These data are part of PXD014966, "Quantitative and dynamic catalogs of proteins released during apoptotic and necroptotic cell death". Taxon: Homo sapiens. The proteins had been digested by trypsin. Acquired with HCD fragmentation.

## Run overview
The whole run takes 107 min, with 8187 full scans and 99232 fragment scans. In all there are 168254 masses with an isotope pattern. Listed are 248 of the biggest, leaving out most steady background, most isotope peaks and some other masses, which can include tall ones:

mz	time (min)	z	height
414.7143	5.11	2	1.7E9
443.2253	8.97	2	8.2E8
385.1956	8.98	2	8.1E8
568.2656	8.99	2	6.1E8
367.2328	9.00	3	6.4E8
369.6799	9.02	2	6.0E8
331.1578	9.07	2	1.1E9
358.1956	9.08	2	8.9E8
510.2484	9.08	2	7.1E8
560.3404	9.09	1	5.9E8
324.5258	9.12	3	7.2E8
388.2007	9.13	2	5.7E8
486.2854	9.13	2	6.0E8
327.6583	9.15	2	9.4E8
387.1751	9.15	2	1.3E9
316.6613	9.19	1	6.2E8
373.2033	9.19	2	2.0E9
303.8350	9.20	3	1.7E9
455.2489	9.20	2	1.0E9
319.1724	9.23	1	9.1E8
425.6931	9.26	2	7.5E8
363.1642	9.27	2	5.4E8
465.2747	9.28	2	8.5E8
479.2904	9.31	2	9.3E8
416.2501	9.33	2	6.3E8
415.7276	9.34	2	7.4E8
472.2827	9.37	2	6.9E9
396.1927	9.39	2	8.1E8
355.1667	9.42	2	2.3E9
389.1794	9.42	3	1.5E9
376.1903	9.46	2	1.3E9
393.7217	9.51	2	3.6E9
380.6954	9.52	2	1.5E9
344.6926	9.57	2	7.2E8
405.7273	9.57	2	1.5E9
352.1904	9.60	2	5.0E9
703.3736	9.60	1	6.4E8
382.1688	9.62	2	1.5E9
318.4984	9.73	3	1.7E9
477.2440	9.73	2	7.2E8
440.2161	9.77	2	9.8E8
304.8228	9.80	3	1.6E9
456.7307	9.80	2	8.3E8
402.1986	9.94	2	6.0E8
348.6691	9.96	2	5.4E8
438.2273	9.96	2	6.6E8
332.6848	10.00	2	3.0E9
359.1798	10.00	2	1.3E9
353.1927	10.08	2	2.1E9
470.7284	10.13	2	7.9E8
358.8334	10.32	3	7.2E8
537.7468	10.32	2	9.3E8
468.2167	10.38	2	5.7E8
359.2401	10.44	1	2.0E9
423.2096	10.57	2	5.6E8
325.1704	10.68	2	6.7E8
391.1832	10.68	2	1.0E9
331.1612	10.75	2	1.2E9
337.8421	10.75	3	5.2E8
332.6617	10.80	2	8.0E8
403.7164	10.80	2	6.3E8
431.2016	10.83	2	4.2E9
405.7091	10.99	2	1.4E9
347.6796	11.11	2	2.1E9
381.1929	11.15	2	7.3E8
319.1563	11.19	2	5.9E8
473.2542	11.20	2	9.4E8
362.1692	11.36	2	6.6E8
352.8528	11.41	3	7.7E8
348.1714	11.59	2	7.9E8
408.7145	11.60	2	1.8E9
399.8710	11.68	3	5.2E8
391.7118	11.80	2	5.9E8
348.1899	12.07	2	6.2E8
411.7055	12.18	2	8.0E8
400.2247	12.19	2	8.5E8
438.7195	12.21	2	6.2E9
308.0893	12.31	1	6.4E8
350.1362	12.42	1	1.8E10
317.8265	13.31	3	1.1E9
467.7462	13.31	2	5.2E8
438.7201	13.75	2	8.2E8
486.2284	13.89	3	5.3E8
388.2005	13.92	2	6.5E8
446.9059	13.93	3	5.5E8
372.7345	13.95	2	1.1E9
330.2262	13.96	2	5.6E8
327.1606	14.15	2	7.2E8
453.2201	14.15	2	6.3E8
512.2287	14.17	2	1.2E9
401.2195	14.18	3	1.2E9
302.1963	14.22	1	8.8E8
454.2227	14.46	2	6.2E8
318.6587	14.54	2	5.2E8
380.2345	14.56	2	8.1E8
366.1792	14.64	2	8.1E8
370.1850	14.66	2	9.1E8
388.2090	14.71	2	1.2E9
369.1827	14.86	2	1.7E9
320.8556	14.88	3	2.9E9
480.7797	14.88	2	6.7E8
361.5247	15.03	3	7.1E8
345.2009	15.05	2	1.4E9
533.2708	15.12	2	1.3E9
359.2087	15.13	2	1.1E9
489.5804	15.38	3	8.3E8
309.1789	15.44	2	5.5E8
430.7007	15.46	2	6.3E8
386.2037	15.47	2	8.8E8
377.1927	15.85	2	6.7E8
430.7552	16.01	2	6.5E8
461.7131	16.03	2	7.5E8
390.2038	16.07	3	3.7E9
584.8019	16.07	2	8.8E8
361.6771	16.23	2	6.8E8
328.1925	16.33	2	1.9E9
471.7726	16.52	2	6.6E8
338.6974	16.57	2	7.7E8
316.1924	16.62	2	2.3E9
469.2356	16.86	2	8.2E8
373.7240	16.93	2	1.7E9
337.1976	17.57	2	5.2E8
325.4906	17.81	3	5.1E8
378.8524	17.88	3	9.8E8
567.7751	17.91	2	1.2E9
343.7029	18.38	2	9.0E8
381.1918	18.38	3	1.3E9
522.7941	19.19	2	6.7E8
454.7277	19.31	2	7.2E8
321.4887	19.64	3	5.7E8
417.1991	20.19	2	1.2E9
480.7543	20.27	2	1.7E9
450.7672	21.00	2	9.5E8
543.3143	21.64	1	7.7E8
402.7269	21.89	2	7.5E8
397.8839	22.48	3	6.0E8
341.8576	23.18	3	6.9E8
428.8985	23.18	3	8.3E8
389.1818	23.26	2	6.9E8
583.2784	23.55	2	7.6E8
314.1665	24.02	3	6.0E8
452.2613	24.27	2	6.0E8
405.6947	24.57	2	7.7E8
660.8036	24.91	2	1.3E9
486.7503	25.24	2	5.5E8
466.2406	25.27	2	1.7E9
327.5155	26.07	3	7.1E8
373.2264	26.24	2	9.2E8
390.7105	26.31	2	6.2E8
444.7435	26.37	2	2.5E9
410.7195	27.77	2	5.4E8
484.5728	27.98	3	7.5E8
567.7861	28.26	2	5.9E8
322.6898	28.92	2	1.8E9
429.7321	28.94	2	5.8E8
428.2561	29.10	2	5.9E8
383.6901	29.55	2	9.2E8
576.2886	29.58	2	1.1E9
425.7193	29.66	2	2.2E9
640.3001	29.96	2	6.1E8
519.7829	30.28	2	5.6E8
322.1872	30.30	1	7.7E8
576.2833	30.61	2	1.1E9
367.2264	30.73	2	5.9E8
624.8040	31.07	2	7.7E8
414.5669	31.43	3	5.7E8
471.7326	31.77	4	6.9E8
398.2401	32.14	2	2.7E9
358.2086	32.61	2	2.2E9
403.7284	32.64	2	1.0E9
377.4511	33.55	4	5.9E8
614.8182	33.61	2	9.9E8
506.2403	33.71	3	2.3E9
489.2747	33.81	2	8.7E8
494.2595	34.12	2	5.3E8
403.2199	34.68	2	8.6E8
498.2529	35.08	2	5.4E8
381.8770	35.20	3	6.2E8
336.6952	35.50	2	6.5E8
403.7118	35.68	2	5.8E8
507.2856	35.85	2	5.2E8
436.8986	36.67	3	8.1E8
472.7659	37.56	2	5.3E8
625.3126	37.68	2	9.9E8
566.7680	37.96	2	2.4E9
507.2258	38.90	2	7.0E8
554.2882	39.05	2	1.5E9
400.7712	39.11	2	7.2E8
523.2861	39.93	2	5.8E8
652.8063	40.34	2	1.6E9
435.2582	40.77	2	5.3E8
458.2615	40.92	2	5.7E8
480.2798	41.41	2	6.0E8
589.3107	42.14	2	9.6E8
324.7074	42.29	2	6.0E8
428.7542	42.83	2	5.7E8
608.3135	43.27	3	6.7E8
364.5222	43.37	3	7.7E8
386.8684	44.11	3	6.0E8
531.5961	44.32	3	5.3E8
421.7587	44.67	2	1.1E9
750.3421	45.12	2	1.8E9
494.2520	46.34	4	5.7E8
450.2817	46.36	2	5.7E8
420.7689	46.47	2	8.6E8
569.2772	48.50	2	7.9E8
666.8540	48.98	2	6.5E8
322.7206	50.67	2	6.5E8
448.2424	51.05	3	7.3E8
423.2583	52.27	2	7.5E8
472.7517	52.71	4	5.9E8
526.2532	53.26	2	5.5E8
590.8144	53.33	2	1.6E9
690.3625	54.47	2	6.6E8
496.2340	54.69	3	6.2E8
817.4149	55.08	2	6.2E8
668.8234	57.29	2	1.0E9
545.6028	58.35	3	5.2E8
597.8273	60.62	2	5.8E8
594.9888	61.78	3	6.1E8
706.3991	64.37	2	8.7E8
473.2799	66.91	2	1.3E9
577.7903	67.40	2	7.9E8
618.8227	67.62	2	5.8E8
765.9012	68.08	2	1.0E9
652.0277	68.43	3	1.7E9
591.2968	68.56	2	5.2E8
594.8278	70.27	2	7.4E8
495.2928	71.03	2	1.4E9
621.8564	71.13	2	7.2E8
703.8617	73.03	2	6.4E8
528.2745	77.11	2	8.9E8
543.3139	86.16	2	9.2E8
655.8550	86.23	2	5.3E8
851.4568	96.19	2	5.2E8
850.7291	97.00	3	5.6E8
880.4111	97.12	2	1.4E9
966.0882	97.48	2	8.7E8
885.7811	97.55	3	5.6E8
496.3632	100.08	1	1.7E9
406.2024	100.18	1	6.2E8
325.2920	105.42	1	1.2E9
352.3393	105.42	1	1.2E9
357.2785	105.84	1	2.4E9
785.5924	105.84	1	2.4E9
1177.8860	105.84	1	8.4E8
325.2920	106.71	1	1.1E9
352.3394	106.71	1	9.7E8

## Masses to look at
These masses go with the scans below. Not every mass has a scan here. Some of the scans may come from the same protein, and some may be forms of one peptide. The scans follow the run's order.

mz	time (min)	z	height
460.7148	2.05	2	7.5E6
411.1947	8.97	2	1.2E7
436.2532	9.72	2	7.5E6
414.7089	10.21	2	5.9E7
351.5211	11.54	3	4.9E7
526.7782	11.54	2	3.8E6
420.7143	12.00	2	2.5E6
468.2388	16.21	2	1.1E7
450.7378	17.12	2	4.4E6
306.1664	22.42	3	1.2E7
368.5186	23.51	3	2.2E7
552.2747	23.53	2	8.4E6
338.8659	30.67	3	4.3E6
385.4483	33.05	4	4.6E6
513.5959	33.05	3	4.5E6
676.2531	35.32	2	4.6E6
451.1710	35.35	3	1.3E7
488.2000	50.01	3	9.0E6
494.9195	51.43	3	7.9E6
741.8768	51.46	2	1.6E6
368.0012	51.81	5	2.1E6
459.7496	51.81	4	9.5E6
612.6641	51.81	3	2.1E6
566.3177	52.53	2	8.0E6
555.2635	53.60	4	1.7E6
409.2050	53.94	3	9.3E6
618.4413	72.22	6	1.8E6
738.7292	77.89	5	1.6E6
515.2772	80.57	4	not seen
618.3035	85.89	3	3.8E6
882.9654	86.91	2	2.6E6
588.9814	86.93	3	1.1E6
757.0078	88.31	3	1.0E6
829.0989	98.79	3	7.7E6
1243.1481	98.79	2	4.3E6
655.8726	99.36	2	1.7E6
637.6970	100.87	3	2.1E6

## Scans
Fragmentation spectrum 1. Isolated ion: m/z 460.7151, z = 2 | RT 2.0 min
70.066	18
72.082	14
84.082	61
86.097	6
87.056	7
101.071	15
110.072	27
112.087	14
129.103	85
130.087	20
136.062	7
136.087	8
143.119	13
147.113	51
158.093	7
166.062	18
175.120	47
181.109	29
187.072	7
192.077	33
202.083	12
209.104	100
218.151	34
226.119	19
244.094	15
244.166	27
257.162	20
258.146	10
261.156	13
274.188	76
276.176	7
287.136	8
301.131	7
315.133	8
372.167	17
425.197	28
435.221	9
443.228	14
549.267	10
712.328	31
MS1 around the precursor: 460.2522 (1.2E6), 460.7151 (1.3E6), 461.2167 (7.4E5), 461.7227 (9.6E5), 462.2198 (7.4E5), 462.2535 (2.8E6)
Best candidate: AHYNSSNK, 99%
What each peak is: 84.082 [imm K-NH3]; 87.056 [imm N]; 110.072 [imm H]; 129.103 [y1-H2O]; 130.087 [y1-NH3]; 147.113 [y1]; 181.109 [a2]; 209.104 [b2]; 261.156 [y2]; 372.167 [b3]; 425.197 [y7²⁺]; 435.221 [y4]; 549.267 [y5]; 712.328 [y6]

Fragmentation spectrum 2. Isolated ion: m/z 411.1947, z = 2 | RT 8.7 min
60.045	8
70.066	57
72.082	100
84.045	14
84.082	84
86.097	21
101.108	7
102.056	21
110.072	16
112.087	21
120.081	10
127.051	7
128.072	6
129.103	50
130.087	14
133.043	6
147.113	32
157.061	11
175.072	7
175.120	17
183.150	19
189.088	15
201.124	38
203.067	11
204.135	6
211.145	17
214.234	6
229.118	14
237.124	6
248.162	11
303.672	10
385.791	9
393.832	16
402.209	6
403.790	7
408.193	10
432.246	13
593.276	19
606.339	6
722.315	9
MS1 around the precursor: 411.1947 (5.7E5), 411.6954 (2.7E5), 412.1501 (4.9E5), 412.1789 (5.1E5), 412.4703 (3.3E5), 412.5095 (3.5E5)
Best candidate: VENAC[Carbamidomethyl]TK, 98%
What each peak is: 72.082 [imm V]; 84.045 [imm E-H2O]; 84.082 [imm K-NH3]; 101.108 [imm K]; 102.056 [imm E]; 129.103 [y1-H2O]; 130.087 [y1-NH3]; 133.043 [imm C(cam)]; 147.113 [y1]; 201.124 [a2]; 229.118 [b2]; 248.162 [y2]; 408.193 [y3]; 593.276 [y5]; 722.315 [y6]

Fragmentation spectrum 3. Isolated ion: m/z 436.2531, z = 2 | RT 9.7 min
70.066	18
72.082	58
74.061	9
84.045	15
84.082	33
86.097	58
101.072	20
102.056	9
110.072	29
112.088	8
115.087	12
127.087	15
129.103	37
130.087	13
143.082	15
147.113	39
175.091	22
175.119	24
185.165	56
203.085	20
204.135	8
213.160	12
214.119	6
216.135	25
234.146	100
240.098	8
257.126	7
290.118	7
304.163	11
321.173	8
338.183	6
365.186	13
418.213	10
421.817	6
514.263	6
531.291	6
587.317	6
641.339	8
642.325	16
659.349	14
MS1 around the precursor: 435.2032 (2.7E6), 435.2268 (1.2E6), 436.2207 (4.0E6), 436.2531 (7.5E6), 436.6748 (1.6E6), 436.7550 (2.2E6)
Best candidate: VLQQQQK, 90%
What each peak is: 72.082 [imm V]; 84.045 [imm Q-NH3]; 84.082 [imm K-NH3]; 86.097 [imm L/I]; 101.072 [imm Q]; 129.103 [y1-H2O]; 130.087 [y1-NH3]; 147.113 [y1]; 185.165 [a2]; 213.160 [b2]; 514.263 [y4-NH3]; 531.291 [y4]; 642.325 [y5-NH3]; 659.349 [y5]

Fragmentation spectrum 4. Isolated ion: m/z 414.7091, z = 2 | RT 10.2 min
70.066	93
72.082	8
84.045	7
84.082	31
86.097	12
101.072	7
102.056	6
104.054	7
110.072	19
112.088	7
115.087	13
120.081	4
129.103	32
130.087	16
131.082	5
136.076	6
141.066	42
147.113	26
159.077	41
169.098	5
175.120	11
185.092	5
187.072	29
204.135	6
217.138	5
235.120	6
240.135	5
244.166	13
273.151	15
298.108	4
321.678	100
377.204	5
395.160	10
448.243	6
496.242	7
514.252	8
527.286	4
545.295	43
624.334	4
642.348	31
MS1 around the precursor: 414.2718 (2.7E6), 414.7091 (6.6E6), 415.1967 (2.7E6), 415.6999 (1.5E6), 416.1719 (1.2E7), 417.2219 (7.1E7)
Best candidate: ADPPATEK, 99%
What each peak is: 70.066 [imm P]; 84.045 [imm E-H2O]; 84.082 [imm K-NH3]; 102.056 [imm E]; 129.103 [y1-H2O]; 130.087 [y1-NH3]; 147.113 [y1]; 159.077 [a2]; 169.098 [int(PA)]; 187.072 [b2]; 273.151 [y5²⁺]; 321.678 [y6²⁺]; 377.204 [y3]; 448.243 [y4]; 496.242 [int(PPATE)]; 527.286 [y5-H2O]; 545.295 [y5]; 624.334 [y6-H2O]; 642.348 [y6]

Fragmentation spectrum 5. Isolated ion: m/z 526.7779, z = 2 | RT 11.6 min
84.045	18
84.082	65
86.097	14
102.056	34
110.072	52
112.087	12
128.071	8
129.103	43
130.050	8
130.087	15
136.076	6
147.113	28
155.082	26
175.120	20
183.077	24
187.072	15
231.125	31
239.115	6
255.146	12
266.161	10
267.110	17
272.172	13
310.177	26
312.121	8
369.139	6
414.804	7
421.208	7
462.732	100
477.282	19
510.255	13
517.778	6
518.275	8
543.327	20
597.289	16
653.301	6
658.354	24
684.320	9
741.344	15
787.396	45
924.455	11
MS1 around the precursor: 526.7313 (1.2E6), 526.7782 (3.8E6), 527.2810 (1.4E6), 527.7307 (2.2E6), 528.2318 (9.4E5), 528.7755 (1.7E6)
Best candidate: KHEDSAIPR, 99%
What each peak is: 84.045 [imm E-H2O]; 84.082 [imm K-NH3]; 86.097 [imm L/I]; 102.056 [imm E]; 110.072 [imm H]; 112.087 [imm R-NH3]; 175.120 [y1]; 239.115 [int(HE-CO)]; 255.146 [y2-NH3]; 266.161 [b2]; 267.110 [int(HE)]; 272.172 [y2]; 462.732 [y8²⁺]; 517.778 [precursor-H2O²⁺]; 518.275 [precursor-H2O²⁺ M+1]; 543.327 [y5]; 658.354 [y6]; 787.396 [y7]; 924.455 [y8]

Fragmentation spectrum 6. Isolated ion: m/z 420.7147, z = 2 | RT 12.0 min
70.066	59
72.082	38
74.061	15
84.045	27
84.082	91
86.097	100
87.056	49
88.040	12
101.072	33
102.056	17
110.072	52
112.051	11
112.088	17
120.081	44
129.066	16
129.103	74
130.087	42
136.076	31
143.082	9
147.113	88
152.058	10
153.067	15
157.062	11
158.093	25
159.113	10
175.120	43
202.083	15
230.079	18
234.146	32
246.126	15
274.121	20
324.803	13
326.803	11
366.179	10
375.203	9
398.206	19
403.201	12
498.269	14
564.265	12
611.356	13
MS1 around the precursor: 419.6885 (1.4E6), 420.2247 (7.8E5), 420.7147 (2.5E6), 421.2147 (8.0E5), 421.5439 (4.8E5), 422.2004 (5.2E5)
Best candidate: [Carbamidomethyl]-GDIDHVK, 35%; alternatively other, 65%
What each peak is: 72.082 [imm V]; 84.082 [imm K-NH3]; 86.097 [imm L/I]; 87.056 [a1]; 88.040 [imm D]; 110.072 [imm H]; 129.103 [y1-H2O]; 130.087 [y1-NH3]; 147.113 [y1]; 202.083 [a2]; 230.079 [b2]; 366.179 [int(IDH)]; 498.269 [y4]; 611.356 [y5]

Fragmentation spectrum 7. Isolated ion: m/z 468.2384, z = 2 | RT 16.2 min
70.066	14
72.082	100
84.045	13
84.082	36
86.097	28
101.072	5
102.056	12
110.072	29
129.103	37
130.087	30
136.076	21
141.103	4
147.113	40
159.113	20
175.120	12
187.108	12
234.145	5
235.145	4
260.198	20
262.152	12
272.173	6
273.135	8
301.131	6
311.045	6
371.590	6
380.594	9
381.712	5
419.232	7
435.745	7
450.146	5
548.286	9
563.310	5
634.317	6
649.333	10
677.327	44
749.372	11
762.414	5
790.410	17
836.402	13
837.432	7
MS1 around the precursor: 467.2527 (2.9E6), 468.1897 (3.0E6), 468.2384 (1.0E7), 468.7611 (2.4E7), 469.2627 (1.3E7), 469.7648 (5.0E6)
Best candidate: VSGETDLSK, 99%
What each peak is: 72.082 [imm V]; 84.045 [imm E-H2O]; 84.082 [imm K-NH3]; 86.097 [imm L/I]; 102.056 [imm E]; 129.103 [y1-H2O]; 130.087 [y1-NH3]; 147.113 [y1]; 159.113 [a2]; 187.108 [b2]; 234.145 [y2]; 563.310 [y5]; 749.372 [y7]; 836.402 [y8]

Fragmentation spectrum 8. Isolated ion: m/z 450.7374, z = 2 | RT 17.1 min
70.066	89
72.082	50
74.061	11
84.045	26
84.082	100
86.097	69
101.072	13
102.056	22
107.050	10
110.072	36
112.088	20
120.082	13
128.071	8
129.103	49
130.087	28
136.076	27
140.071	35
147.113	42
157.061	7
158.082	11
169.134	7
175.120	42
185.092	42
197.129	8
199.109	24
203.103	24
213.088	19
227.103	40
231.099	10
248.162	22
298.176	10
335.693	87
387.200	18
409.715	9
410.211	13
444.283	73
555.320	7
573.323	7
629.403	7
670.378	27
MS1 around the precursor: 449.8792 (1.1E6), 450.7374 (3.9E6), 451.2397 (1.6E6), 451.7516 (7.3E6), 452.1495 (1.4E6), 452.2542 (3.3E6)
Best candidate: ETPEPVTK, 99%
What each peak is: 70.066 [imm P]; 72.082 [imm V]; 74.061 [imm T]; 84.045 [imm E-H2O]; 84.082 [imm K-NH3]; 102.056 [a1]; 129.103 [y1-H2O]; 130.087 [y1-NH3]; 147.113 [y1]; 169.134 [int(PV-CO)]; 197.129 [int(PV)]; 199.109 [int(TP)]; 203.103 [a2]; 213.088 [b2-H2O]; 227.103 [int(PE)]; 231.099 [b2]; 248.162 [y2]; 298.176 [int(PVT)]; 335.693 [y6²⁺]; 444.283 [y4]; 555.320 [y5-H2O]; 573.323 [y5]; 670.378 [y6]

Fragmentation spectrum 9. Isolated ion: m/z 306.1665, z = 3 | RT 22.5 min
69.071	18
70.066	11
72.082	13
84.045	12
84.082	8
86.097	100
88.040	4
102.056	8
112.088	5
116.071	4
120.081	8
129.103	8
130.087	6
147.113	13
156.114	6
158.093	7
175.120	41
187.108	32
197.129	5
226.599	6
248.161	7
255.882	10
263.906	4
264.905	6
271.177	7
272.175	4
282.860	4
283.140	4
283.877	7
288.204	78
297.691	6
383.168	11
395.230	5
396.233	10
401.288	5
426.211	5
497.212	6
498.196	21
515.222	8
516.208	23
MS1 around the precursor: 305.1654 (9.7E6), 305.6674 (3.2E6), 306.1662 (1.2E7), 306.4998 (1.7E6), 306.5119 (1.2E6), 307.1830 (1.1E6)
Best candidate: ERDDILR, 95%
What each peak is: 84.045 [imm E-H2O]; 86.097 [imm L/I]; 88.040 [imm D]; 102.056 [a1]; 112.088 [imm R-NH3]; 158.093 [y1-NH3]; 175.120 [y1]; 271.177 [y2-NH3]; 288.204 [y2]; 383.168 [b3-H2O]; 401.288 [y3]; 498.196 [b4-H2O]; 516.208 [b4]

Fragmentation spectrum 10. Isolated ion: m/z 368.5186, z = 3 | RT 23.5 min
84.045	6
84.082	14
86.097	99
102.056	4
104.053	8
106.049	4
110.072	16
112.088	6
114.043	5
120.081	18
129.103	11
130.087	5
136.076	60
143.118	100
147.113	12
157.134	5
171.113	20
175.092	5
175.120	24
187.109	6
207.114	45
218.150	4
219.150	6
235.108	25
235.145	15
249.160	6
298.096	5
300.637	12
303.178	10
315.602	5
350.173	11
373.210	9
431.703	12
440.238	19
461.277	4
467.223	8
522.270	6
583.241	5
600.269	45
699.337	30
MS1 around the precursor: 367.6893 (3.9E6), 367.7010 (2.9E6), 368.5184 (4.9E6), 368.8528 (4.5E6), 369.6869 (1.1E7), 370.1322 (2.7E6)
Best candidate: GLAYVC[Carbamidomethyl]HQR, 99%
What each peak is: 84.045 [imm Q-NH3]; 86.097 [imm L/I]; 110.072 [imm H]; 112.088 [imm R-NH3]; 136.076 [imm Y]; 143.118 [a2]; 171.113 [b2]; 175.120 [y1]; 207.114 [int(AY-CO)]; 235.108 [int(AY)]; 298.096 [int(C[Carbamidomethyl]H)]; 300.637 [y4²⁺]; 303.178 [y2]; 350.173 [y5²⁺]; 431.703 [y6²⁺]; 440.238 [y3]; 467.223 [y7²⁺]; 583.241 [y4-NH3]; 600.269 [y4]; 699.337 [y5]

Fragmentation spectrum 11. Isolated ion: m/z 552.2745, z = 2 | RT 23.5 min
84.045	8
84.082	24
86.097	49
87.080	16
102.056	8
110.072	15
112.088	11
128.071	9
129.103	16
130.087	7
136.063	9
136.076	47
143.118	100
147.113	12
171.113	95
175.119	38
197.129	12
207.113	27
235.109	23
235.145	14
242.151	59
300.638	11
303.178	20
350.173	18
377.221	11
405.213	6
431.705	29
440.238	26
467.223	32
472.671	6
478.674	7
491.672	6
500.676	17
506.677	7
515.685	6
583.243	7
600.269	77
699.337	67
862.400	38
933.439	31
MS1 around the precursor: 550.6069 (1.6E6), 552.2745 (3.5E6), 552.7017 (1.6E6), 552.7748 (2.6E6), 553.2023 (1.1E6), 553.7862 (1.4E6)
The same neutral mass as scan 10, at another charge and at about the same time. The peaks in common include scan 10's y2, y3, y4, y4²⁺, y5, y5²⁺, y6²⁺ and y7²⁺.
Best candidate: GLAYVC[Carbamidomethyl]HQR, 99%
What each peak is: 84.045 [imm Q-NH3]; 86.097 [imm L/I]; 110.072 [imm H]; 112.088 [imm R-NH3]; 136.076 [imm Y]; 143.118 [a2]; 171.113 [b2]; 175.119 [y1]; 207.113 [int(AY-CO)]; 235.109 [int(AY)]; 242.151 [b3]; 300.638 [y4²⁺]; 303.178 [y2]; 350.173 [y5²⁺]; 377.221 [a4]; 405.213 [b4]; 431.705 [y6²⁺]; 440.238 [y3]; 467.223 [y7²⁺]; 583.243 [y4-NH3]; 600.269 [y4]; 699.337 [y5]; 862.400 [y6]; 933.439 [y7]

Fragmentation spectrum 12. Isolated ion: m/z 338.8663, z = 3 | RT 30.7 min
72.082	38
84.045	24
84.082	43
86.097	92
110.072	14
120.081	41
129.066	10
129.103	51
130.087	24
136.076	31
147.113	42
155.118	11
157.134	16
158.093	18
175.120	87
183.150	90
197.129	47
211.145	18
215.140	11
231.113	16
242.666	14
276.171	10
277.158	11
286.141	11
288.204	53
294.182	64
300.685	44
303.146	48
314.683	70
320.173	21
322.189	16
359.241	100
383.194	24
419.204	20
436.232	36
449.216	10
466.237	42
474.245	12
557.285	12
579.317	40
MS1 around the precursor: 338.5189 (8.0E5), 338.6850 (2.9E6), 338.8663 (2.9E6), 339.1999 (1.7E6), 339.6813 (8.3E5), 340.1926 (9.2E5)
Best candidate: no reliable match

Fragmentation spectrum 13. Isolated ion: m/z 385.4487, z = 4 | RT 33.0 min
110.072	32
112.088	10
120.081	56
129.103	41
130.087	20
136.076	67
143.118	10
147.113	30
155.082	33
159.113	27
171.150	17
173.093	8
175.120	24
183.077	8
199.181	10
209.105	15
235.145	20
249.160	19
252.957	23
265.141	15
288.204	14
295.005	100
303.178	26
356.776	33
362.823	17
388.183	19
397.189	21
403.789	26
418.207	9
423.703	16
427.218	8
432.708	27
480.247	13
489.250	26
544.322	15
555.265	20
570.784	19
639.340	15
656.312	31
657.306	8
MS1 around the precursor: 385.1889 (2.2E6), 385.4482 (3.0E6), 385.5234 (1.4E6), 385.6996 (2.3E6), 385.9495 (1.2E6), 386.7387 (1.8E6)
Best candidate: EAVVYLAHTHDGAR, 99%
What each peak is: 110.072 [imm H]; 112.088 [imm R-NH3]; 136.076 [imm Y]; 173.093 [a2]; 175.120 [y1]; 183.077 [b2-H2O]; 303.178 [y3]; 388.183 [y7-H2O²⁺]; 397.189 [y7²⁺]; 418.207 [y4]; 423.703 [y8-H2O²⁺]; 432.708 [y8²⁺]; 480.247 [y9-H2O²⁺]; 489.250 [y9²⁺]; 555.265 [y5]; 570.784 [y10²⁺]; 656.312 [y6]

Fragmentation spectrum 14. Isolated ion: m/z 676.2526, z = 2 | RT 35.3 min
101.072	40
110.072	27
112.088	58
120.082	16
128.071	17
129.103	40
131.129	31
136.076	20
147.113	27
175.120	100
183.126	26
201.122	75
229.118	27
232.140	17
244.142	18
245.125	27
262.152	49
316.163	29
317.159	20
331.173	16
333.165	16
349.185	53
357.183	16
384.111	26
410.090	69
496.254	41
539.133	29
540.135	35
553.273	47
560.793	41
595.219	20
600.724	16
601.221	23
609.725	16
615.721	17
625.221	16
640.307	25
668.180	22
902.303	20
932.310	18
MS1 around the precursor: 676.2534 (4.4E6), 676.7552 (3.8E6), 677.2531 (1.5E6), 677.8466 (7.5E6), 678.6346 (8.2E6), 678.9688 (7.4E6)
Best candidate: DIQEESTFSSR, carrying an iron(III) ion in place of three protons (+52.911 Da) at an undetermined site, 90%
What each peak is: 101.072 [imm Q]; 112.088 [imm R-NH3]; 120.082 [imm F]; 175.120 [y1]; 244.142 [y2-H2O]; 245.125 [y2-NH3]; 262.152 [y2]; 331.173 [y3-H2O]; 349.185 [y3]; 410.090 [b3]; 496.254 [y4]; 539.133 [b4]; 668.180 [b5]

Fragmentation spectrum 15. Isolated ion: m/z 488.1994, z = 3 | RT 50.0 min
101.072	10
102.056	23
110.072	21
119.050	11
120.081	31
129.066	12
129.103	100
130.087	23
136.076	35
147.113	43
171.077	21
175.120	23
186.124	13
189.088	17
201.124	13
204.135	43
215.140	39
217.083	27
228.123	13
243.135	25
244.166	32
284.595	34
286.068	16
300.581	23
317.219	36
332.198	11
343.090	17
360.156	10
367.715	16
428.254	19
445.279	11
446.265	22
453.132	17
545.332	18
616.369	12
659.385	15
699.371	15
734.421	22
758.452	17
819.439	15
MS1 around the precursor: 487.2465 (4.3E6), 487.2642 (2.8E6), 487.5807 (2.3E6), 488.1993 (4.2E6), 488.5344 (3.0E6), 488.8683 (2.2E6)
Best candidate: unassigned

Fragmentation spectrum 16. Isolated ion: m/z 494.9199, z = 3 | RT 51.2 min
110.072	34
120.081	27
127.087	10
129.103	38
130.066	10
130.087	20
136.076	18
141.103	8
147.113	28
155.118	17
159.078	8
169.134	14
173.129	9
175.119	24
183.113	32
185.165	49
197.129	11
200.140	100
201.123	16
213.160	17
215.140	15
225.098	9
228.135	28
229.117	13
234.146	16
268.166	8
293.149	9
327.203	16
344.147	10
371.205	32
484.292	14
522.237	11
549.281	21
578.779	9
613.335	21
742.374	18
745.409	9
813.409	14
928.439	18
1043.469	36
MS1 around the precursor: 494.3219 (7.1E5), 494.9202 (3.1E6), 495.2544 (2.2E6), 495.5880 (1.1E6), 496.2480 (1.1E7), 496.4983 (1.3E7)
Best candidate: NLVLDDAEEIHSK, 99%
What each peak is: 110.072 [imm H]; 129.103 [y1-H2O]; 130.087 [y1-NH3]; 147.113 [y1]; 185.165 [int(LV-CO)]; 200.140 [a2]; 201.123 [int(LD-CO)]; 213.160 [int(LV)]; 225.098 [int(HS)]; 228.135 [b2]; 229.117 [int(LD)]; 234.146 [y2]; 327.203 [b3]; 344.147 [int(LDD)]; 371.205 [y3]; 484.292 [y4]; 522.237 [y9²⁺]; 578.779 [y10²⁺]; 613.335 [y5]; 742.374 [y6]; 813.409 [y7]; 928.439 [y8]; 1043.469 [y9]

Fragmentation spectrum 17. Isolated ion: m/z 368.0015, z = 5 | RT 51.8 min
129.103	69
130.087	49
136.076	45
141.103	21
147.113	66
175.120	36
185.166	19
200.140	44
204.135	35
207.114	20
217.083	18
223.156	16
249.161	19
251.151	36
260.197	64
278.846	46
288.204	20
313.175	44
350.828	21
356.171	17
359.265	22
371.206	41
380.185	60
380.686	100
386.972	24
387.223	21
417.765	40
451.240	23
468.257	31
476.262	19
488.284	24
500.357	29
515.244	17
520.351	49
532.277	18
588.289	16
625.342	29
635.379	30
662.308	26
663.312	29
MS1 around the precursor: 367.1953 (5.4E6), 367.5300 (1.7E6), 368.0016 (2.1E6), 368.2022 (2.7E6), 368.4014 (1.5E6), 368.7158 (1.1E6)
Best candidate: DGELHIAEHPAGHLVLK, 90%
What each peak is: 129.103 [y1-H2O]; 130.087 [y1-NH3]; 147.113 [y1]; 260.197 [y2]; 278.846 [y8³⁺]; 359.265 [y3]; 417.765 [y8²⁺]; 476.262 [int(PAGHL)]

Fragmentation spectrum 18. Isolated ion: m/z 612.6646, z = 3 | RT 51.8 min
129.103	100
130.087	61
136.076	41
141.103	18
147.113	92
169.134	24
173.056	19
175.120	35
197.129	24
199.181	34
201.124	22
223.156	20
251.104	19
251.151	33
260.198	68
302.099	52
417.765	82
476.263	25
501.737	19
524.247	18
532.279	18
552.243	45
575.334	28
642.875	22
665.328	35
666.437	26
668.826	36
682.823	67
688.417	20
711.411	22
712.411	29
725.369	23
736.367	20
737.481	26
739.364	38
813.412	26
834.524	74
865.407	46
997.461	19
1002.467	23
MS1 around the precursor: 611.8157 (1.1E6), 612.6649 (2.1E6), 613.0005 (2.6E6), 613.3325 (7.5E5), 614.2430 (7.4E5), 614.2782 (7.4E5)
Same neutral mass as scan 17, at another charge and at about the same time. The peaks in common include that scan's y1, y2 and y8²⁺.
Best candidate: DGELHIAEHPAGHLVLK, 99%
What each peak is: 129.103 [y1-H2O]; 130.087 [y1-NH3]; 147.113 [y1]; 173.056 [b2]; 223.156 [int(LH-CO)]; 251.151 [int(LH)]; 260.198 [y2]; 302.099 [b3]; 417.765 [y8²⁺]; 476.263 [int(PAGHL)]; 501.737 [b9²⁺]; 524.247 [a5]; 552.243 [b5]; 575.334 [int(PAGHLV)]; 642.875 [y12²⁺]; 665.328 [b6]; 666.437 [y6]; 682.823 [b13²⁺]; 711.411 [y13²⁺]; 736.367 [b7]; 739.364 [b14²⁺]; 834.524 [y8]; 865.407 [b8]; 1002.467 [b9]

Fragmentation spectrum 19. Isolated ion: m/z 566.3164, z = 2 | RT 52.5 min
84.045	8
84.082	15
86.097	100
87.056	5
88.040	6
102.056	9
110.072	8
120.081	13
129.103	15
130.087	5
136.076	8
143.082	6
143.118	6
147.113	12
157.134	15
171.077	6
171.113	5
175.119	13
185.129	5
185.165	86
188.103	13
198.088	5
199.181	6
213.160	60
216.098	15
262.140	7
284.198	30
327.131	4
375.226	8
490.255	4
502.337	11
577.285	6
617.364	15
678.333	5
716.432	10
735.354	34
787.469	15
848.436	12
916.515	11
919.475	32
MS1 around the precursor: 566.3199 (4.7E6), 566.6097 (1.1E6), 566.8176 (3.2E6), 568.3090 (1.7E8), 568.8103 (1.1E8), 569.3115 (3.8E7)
Best candidate: IVAIGTSDLDK, 99%
What each peak is: 84.082 [imm K-NH3]; 86.097 [imm L/I]; 88.040 [imm D]; 129.103 [y1-H2O]; 130.087 [y1-NH3]; 143.118 [int(VA-CO)]; 147.113 [y1]; 157.134 [int(AI-CO)]; 171.113 [int(VA)]; 185.129 [int(AI)]; 185.165 [a2]; 213.160 [b2]; 262.140 [y2]; 284.198 [b3]; 375.226 [y3]; 490.255 [y4]; 577.285 [y5]; 678.333 [y6]; 735.354 [y7]; 848.436 [y8]; 919.475 [y9]
Further peaks fit a co-eluting peptide: NTEAVDLITR/2 at m/z 566.30, with 175.119 [y1]; 216.098 [b2]; 502.337 [y4]; 617.364 [y5]; 716.432 [y6]; 787.469 [y7]; 916.515 [y8]

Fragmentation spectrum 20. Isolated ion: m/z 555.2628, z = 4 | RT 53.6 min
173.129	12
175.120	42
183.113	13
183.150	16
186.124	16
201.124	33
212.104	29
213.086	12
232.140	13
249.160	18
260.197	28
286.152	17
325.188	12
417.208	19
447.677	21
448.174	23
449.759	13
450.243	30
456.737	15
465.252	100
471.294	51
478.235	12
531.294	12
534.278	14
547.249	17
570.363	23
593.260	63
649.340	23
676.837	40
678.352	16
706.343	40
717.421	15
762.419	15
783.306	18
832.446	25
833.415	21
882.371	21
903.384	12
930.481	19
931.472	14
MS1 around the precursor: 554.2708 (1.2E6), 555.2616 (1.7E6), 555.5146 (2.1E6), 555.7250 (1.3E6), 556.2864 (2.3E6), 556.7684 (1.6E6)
Best candidate: [Carbamidomethyl]-KYEDIC[Carbamidomethyl]PSTHNMDVPNIK, 80%; alternatively K[Carbamidomethyl]YEDIC[Carbamidomethyl]PSTHNMDVPNIK, 10%
Same sequence; the site is what is uncertain.
What each peak is under the best match: 186.124 [b1]; 260.197 [y2]; 325.188 [int(PNI)]; 456.737 [y8-H2O²⁺]; 471.294 [y4]; 478.235 [b3]; 570.363 [y5]; 593.260 [b4]; 676.837 [y12²⁺]; 678.352 [a5]; 706.343 [b5]; 930.481 [y8]

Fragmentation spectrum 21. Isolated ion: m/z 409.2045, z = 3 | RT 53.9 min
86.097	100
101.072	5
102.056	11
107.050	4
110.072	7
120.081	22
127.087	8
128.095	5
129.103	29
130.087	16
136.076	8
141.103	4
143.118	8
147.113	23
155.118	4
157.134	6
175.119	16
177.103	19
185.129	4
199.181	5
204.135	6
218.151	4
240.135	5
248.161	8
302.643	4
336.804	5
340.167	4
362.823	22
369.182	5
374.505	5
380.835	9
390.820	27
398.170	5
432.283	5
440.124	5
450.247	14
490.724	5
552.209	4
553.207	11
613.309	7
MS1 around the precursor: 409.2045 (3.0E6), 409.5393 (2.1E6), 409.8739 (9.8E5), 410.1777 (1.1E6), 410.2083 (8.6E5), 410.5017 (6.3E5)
Best candidate: KQELLEALTK and an iron(III) ion in place of three protons (+52.911 Da), position not fixed by the fragments, 40%; alternatively other, 60%
What each peak is: 86.097 [imm L/I]; 101.072 [imm Q]; 102.056 [imm E]; 129.103 [y1-H2O]; 130.087 [y1-NH3]; 147.113 [y1]; 240.135 [b2-NH3]; 248.161 [y2]; 432.283 [y4]; 552.209 [b4]

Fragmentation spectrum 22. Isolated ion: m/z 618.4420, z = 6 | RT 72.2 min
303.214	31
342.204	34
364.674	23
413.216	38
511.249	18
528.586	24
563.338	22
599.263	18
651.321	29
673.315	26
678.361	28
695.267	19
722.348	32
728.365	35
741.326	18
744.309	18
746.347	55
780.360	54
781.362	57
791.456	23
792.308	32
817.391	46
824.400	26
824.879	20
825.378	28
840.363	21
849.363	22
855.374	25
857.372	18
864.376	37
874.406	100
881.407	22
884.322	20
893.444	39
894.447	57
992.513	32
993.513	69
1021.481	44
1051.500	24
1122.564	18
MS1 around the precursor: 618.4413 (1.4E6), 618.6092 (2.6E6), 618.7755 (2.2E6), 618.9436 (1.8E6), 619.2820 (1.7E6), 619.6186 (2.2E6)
Best candidate: VLTAM[Oxidation]NQTWHPEHFFC[Carbamidomethyl]SHC[Carbamidomethyl]GEVFGAEGFHEK, 60%; alternatively other, 40%
What each peak is: 364.674 [y6-H2O²⁺]; 413.216 [y3]; 511.249 [y9²⁺]; 746.347 [y6]; 781.362 [b13²⁺]; 817.391 [y7]; 857.372 [y8-NH3]; 874.406 [y8]; 1021.481 [y9]
Further peaks fit a co-eluting peptide: IEVIEIM[Oxidation]TDR/2 at m/z 617.82, with 342.204 [b3]; 780.360 [y6]; 893.444 [y7]; 992.513 [y8]

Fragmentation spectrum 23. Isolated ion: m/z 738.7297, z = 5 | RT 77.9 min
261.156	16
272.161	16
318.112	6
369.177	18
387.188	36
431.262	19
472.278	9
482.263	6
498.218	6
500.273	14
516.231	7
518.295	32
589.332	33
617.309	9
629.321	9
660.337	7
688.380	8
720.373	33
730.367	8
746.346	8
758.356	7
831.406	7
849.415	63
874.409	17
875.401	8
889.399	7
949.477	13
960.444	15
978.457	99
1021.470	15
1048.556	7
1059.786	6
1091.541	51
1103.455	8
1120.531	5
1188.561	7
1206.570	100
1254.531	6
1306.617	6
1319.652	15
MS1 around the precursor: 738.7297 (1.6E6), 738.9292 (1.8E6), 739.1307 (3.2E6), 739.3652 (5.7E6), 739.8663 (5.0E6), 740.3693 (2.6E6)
Best candidate: VLTAMNQTWHPEHFFC[Carbamidomethyl]SHC[Carbamidomethyl]GEVFGAEGFHEK, 60%; alternatively other, 40%
What each peak is: 617.309 [y5]; 746.346 [y6]; 874.409 [y8]; 1021.470 [y9]; 1120.531 [y10]; 1254.531 [y21²⁺]; 1306.617 [y12]
Further peaks fit a co-eluting peptide: SAIDLEEMASGLNK/2 at m/z 739.37, with 261.156 [y2]; 272.161 [b3]; 387.188 [b4]; 431.262 [y4]; 500.273 [b5]; 518.295 [y5]; 589.332 [y6]; 720.373 [y7]; 758.356 [b7]; 849.415 [y8]; 889.399 [b8]; 978.457 [y9]; 1091.541 [y10]; 1206.570 [y11]; 1319.652 [y12]

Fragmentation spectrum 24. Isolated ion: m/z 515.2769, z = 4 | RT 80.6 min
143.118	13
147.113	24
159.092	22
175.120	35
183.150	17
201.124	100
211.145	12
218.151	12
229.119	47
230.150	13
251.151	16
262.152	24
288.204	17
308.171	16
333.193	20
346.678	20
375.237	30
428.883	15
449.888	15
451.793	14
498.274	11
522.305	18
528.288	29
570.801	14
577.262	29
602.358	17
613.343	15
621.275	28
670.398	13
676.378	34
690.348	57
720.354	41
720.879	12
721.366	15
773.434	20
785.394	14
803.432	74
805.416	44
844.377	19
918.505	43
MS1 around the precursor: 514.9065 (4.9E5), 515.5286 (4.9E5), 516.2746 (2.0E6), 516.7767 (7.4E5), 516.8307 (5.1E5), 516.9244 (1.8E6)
Best candidate: SGGPHGAGVLGLHLEGPFISR, 99%
What each peak is: 175.120 [y1]; 201.124 [int(IS)]; 251.151 [int(LH)]; 262.152 [y2]; 308.171 [int(GLH)]; 375.237 [y3]; 522.305 [y4]; 528.288 [y9²⁺]; 570.801 [b13²⁺]; 613.343 [y11²⁺]; 621.275 [b8]; 676.378 [y6]; 805.416 [y7]; 918.505 [y8]

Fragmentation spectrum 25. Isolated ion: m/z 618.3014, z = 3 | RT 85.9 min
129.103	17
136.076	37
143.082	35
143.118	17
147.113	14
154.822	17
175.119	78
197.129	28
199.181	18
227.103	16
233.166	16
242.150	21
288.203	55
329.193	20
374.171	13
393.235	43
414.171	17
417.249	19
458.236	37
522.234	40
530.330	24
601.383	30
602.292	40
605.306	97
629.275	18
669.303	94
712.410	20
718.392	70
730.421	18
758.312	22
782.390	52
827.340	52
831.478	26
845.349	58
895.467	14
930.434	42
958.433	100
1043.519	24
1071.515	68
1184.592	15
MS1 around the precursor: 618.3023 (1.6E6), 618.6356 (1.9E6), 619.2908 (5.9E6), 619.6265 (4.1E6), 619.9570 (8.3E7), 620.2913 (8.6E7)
Best candidate: DRPMEESLLLFEAM[Oxidation]R, 99%
What each peak is: 175.119 [y1]; 329.193 [y3-CH4SO]; 414.171 [b7-H2O²⁺]; 458.236 [y4-CH4SO]; 522.234 [y4]; 605.306 [y5-CH4SO]; 629.275 [b5]; 669.303 [y5]; 718.392 [y6-CH4SO]; 758.312 [b6]; 782.390 [y6]; 827.340 [b7-H2O]; 831.478 [y7-CH4SO]; 845.349 [b7]; 895.467 [y7]; 930.434 [a8]; 958.433 [b8]; 1043.519 [a9]; 1071.515 [b9]; 1184.592 [b10]

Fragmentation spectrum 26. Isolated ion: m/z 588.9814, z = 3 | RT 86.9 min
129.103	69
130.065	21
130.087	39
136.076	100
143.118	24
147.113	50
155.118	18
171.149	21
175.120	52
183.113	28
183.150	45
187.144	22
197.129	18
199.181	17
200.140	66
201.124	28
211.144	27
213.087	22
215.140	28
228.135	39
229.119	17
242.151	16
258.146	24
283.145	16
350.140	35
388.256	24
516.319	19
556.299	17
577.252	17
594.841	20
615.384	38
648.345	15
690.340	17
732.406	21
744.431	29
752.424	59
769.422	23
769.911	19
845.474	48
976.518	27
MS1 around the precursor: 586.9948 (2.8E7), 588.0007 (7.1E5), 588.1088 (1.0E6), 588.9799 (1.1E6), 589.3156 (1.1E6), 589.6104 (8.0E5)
Best candidate: NLYEGLVMTEVQIQK, 90%
What each peak is: 129.103 [y1-H2O]; 130.087 [y1-NH3]; 136.076 [imm Y]; 147.113 [y1]; 200.140 [a2]; 201.124 [int(EV-CO)]; 228.135 [b2]; 229.119 [int(EV)]; 242.151 [int(QI)]; 258.146 [y2-NH3]; 388.256 [y3]; 516.319 [y4]; 594.841 [y10²⁺]; 615.384 [y5]; 690.340 [b6]; 744.431 [y6]; 845.474 [y7]; 976.518 [y8]

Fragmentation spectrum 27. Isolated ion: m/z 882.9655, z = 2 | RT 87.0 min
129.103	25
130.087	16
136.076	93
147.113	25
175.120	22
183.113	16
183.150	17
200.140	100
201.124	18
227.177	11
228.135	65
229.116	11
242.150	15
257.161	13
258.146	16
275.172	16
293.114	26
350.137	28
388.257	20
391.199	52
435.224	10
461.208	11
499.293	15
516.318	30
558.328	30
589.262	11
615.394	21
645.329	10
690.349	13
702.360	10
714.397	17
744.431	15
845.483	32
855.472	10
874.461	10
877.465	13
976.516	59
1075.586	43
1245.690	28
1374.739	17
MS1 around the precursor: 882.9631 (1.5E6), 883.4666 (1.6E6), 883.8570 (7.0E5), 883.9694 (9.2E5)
Same neutral mass as scan 26, at another charge and at about the same time. Shared peaks include that scan's b2, b6, y1, y3, y4, y6, y7 and y8.
Best candidate: NLYEGLVMTEVQIQK, 99%
What each peak is: 129.103 [y1-H2O]; 130.087 [y1-NH3]; 136.076 [imm Y]; 147.113 [y1]; 200.140 [a2]; 228.135 [b2]; 242.150 [int(QI)]; 257.161 [y2-H2O]; 258.146 [y2-NH3]; 275.172 [y2]; 293.114 [int(YE)]; 350.137 [int(YEG)]; 388.257 [y3]; 391.199 [b3]; 461.208 [int(VMTE)]; 499.293 [y4-NH3]; 516.318 [y4]; 690.349 [b6]; 744.431 [y6]; 845.483 [y7]; 874.461 [precursor-NH3²⁺]; 976.516 [y8]; 1075.586 [y9]; 1245.690 [y11]; 1374.739 [y12]

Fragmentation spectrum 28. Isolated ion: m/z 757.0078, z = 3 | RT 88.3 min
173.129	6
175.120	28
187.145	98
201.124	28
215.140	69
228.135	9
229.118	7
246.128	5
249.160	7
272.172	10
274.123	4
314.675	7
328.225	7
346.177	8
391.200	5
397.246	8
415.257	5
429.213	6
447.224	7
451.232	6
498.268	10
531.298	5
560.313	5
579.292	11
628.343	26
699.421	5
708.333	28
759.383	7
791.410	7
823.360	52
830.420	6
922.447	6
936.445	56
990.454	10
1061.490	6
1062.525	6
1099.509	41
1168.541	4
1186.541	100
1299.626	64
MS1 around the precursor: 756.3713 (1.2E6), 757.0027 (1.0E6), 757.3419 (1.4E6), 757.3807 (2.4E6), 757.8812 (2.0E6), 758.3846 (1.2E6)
Best candidate: VQYLEDTDPFAC[Carbamidomethyl]ANFPEPR, 90%
What each peak is: 175.120 [y1]; 228.135 [b2]; 272.172 [y2]; 391.200 [b3]; 498.268 [y4]; 759.383 [y6]; 830.420 [y7]; 990.454 [y8]; 1061.490 [b9]
Further peaks fit a co-eluting peptide: TIISYIDEQFER/2 at m/z 757.38, with 215.140 [b2]; 328.225 [b3]; 415.257 [b4]; 451.232 [y3]; 579.292 [y4]; 708.333 [y5]; 823.360 [y6]; 936.445 [y7]; 1099.509 [y8]; 1186.541 [y9]; 1299.626 [y10]

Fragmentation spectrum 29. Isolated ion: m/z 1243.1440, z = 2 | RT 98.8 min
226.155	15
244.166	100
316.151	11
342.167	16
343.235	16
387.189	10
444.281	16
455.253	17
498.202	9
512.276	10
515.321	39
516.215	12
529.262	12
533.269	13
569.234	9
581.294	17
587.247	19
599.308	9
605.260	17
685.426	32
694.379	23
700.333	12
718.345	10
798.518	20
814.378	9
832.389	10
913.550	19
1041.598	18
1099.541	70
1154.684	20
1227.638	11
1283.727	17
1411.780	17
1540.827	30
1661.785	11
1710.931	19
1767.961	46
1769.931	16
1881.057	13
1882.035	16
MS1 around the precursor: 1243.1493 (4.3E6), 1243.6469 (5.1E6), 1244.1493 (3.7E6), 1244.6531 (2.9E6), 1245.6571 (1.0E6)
Best candidate: ASLDSMLGGLEQELQDLGIATVPK, 99%
What each peak is: 226.155 [y2-H2O]; 244.166 [y2]; 316.151 [int(SLD)]; 343.235 [y3]; 387.189 [b4]; 444.281 [y4]; 515.321 [y5]; 587.247 [b6-H2O]; 605.260 [b6]; 685.426 [y7]; 700.333 [b7-H2O]; 718.345 [b7]; 798.518 [y8]; 814.378 [b9-H2O]; 832.389 [b9]; 1041.598 [y10]; 1154.684 [y11]; 1283.727 [y12]; 1411.780 [y13]; 1540.827 [y14]; 1710.931 [y16]; 1767.961 [y17]; 1881.057 [y18]

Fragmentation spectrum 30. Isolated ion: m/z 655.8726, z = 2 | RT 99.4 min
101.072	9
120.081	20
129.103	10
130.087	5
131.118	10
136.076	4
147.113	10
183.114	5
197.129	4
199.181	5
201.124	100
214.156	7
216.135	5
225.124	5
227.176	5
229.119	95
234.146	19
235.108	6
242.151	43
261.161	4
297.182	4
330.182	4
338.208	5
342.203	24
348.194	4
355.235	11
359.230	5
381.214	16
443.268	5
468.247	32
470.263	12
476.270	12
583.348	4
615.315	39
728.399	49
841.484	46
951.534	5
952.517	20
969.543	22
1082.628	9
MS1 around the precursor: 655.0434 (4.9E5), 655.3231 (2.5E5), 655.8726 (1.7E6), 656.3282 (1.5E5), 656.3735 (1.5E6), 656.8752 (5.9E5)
Best candidate: DLLQIIFSFSK, 99%
What each peak is: 101.072 [imm Q]; 120.081 [imm F]; 129.103 [y1-H2O]; 130.087 [y1-NH3]; 147.113 [y1]; 199.181 [int(LL-CO)]; 201.124 [a2]; 214.156 [int(LQ-CO)]; 216.135 [y2-H2O]; 227.176 [int(LL)]; 229.119 [b2]; 234.146 [y2]; 235.108 [int(FS)]; 242.151 [int(LQ)]; 261.161 [int(IF)]; 330.182 [int(IFS-H2O)]; 342.203 [b3]; 348.194 [int(IFS)]; 355.235 [int(LLQ)]; 381.214 [y3]; 468.247 [y4]; 470.263 [b4]; 476.270 [y8-H2O²⁺]; 583.348 [b5]; 615.315 [y5]; 728.399 [y6]; 841.484 [y7]; 951.534 [y8-H2O]; 952.517 [y8-NH3]; 969.543 [y8]; 1082.628 [y9]

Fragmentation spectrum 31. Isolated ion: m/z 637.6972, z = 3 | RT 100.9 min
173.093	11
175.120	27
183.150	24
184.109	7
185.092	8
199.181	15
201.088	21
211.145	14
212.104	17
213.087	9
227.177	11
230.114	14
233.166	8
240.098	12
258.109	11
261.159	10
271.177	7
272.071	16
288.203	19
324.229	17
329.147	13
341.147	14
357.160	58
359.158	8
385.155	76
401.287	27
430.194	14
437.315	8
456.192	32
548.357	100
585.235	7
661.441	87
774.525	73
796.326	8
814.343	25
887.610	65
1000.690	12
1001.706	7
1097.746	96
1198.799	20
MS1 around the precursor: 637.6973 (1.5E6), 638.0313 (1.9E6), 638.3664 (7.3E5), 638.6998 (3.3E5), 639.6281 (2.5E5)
Best candidate: C[Pyro-carbamidomethyl]GAIAEQTPILLLFLLR, 70%; alternatively other, 30%
What each peak is: 173.093 [int(AE-CO)]; 175.120 [y1]; 183.150 [int(PI-CO)]; 199.181 [int(IL-CO)]; 201.088 [int(AE)]; 211.145 [int(PI)]; 212.104 [int(QT-H2O)]; 227.177 [int(IL)]; 230.114 [int(QT)]; 233.166 [int(LF-CO)]; 240.098 [int(EQ-H2O)]; 258.109 [int(EQ)]; 261.159 [int(LF)]; 271.177 [y2-NH3]; 272.071 [b3]; 288.203 [y2]; 324.229 [int(PIL)]; 329.147 [int(AEQ)]; 341.147 [int(EQT-H2O)]; 357.160 [a4]; 359.158 [int(EQT)]; 385.155 [b4]; 401.287 [y3]; 430.194 [int(AEQT)]; 437.315 [int(PILL)]; 456.192 [b5]; 548.357 [y4]; 585.235 [b6]; 661.441 [y5]; 774.525 [y6]; 796.326 [b8-H2O]; 814.343 [b8]; 887.610 [y7]; 1000.690 [y8]; 1097.746 [y9]; 1198.799 [y10]

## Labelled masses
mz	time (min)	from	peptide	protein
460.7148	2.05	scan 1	AHYNSSNK	GCDH
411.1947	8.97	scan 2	VENAC[Carbamidomethyl]TK	VCL
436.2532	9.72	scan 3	VLQQQQK	FHOD1
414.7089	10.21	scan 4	ADPPATEK	GRPEL1
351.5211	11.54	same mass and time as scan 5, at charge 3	KHEDSAIPR	CDC5L
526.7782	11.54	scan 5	KHEDSAIPR	CDC5L
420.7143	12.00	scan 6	[Carbamidomethyl]-GDIDHVK (only a guess)	LRPPRC, if the peptide is right
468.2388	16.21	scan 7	VSGETDLSK	IMPA2
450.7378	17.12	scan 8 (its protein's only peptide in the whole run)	ETPEPVTK	C3orf38 (rests on one peptide)
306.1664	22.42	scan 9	ERDDILR	VCL
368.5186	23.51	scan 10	GLAYVC[Carbamidomethyl]HQR	QARS1
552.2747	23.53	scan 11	GLAYVC[Carbamidomethyl]HQR	QARS1
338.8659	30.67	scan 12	no label	-
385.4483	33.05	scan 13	EAVVYLAHTHDGAR	PUM3
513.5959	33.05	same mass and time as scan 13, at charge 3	EAVVYLAHTHDGAR	PUM3
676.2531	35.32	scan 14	DIQEESTFSSR with an iron(III) ion in place of three protons (+52.911 Da) (unlocalised)	LRPPRC
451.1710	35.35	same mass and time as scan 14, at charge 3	DIQEESTFSSR with an iron(III) ion in place of three protons (+52.911 Da) (unlocalised)	LRPPRC
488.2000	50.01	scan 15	no label	-
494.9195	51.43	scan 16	NLVLDDAEEIHSK	SNRPE
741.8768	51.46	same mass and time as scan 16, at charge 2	NLVLDDAEEIHSK	SNRPE
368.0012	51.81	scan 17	DGELHIAEHPAGHLVLK	PUM3
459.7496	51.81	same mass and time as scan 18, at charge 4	DGELHIAEHPAGHLVLK	PUM3
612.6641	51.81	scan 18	DGELHIAEHPAGHLVLK	PUM3
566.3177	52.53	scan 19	IVAIGTSDLDK	GCLM
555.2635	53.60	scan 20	[Carbamidomethyl]-KYEDIC[Carbamidomethyl]PSTHNMDVPNIK (site uncertain)	EIF5A (or a close relative)
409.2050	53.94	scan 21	KQELLEALTK with an iron(III) ion in place of three protons (+52.911 Da); the site is not settled (only a guess)	XRCC6, if the peptide is right
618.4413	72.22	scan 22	VLTAM[Oxidation]NQTWHPEHFFC[Carbamidomethyl]SHC[Carbamidomethyl]GEVFGAEGFHEK (uncertain)	LPXN, if the peptide is right
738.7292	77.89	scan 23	VLTAMNQTWHPEHFFC[Carbamidomethyl]SHC[Carbamidomethyl]GEVFGAEGFHEK (uncertain)	LPXN, if the peptide is right
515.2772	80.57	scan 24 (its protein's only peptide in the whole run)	SGGPHGAGVLGLHLEGPFISR	AMDHD2 (rests on one peptide)
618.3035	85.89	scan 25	DRPMEESLLLFEAM[Oxidation]R	QARS1
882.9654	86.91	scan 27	NLYEGLVMTEVQIQK	GRPEL1
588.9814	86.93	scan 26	NLYEGLVMTEVQIQK	GRPEL1
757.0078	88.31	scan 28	VQYLEDTDPFAC[Carbamidomethyl]ANFPEPR	FHOD1
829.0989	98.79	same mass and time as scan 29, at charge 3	ASLDSMLGGLEQELQDLGIATVPK	LPXN
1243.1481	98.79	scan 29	ASLDSMLGGLEQELQDLGIATVPK	LPXN
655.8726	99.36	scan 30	DLLQIIFSFSK	LRPPRC
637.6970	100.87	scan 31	C[Pyro-carbamidomethyl]GAIAEQTPILLLFLLR (uncertain)	LRPPRC, if the peptide is right

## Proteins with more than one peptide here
- Scans 2 and 9: 2 peptides of Vinculin (VCL, P18206). These scans cover residues 81-87 and 427-433 of its 1134 residues.
- Scans 3 and 28: 2 peptides of FH1/FH2 domain-containing protein 1 (FHOD1, Q9Y613). These scans cover residues 20-38 and 994-1000 of its 1164 residues.
- Scans 4, 26 and 27: 2 peptides of GrpE protein homolog 1, mitochondrial (GRPEL1, Q9HAV7). These scans cover residues 51-58 and 139-153 of its 217 residues.
- Scans 10, 11 and 25: 2 peptides of Glutamine--tRNA ligase (QARS1, P47897). These scans cover residues 353-361 and 377-391 of its 775 residues.
- Scans 13, 17 and 18: 2 peptides of Pumilio homolog 3 (PUM3, Q15397). These scans cover residues 353-366 and 543-559 of its 648 residues.
- Scans 14 and 30: 2 peptides of Leucine-rich PPR motif-containing protein, mitochondrial (LRPPRC, P42704). These scans cover residues 67-77 and 304-314 of its 1394 residues. Scans 6 and 31 may belong here too.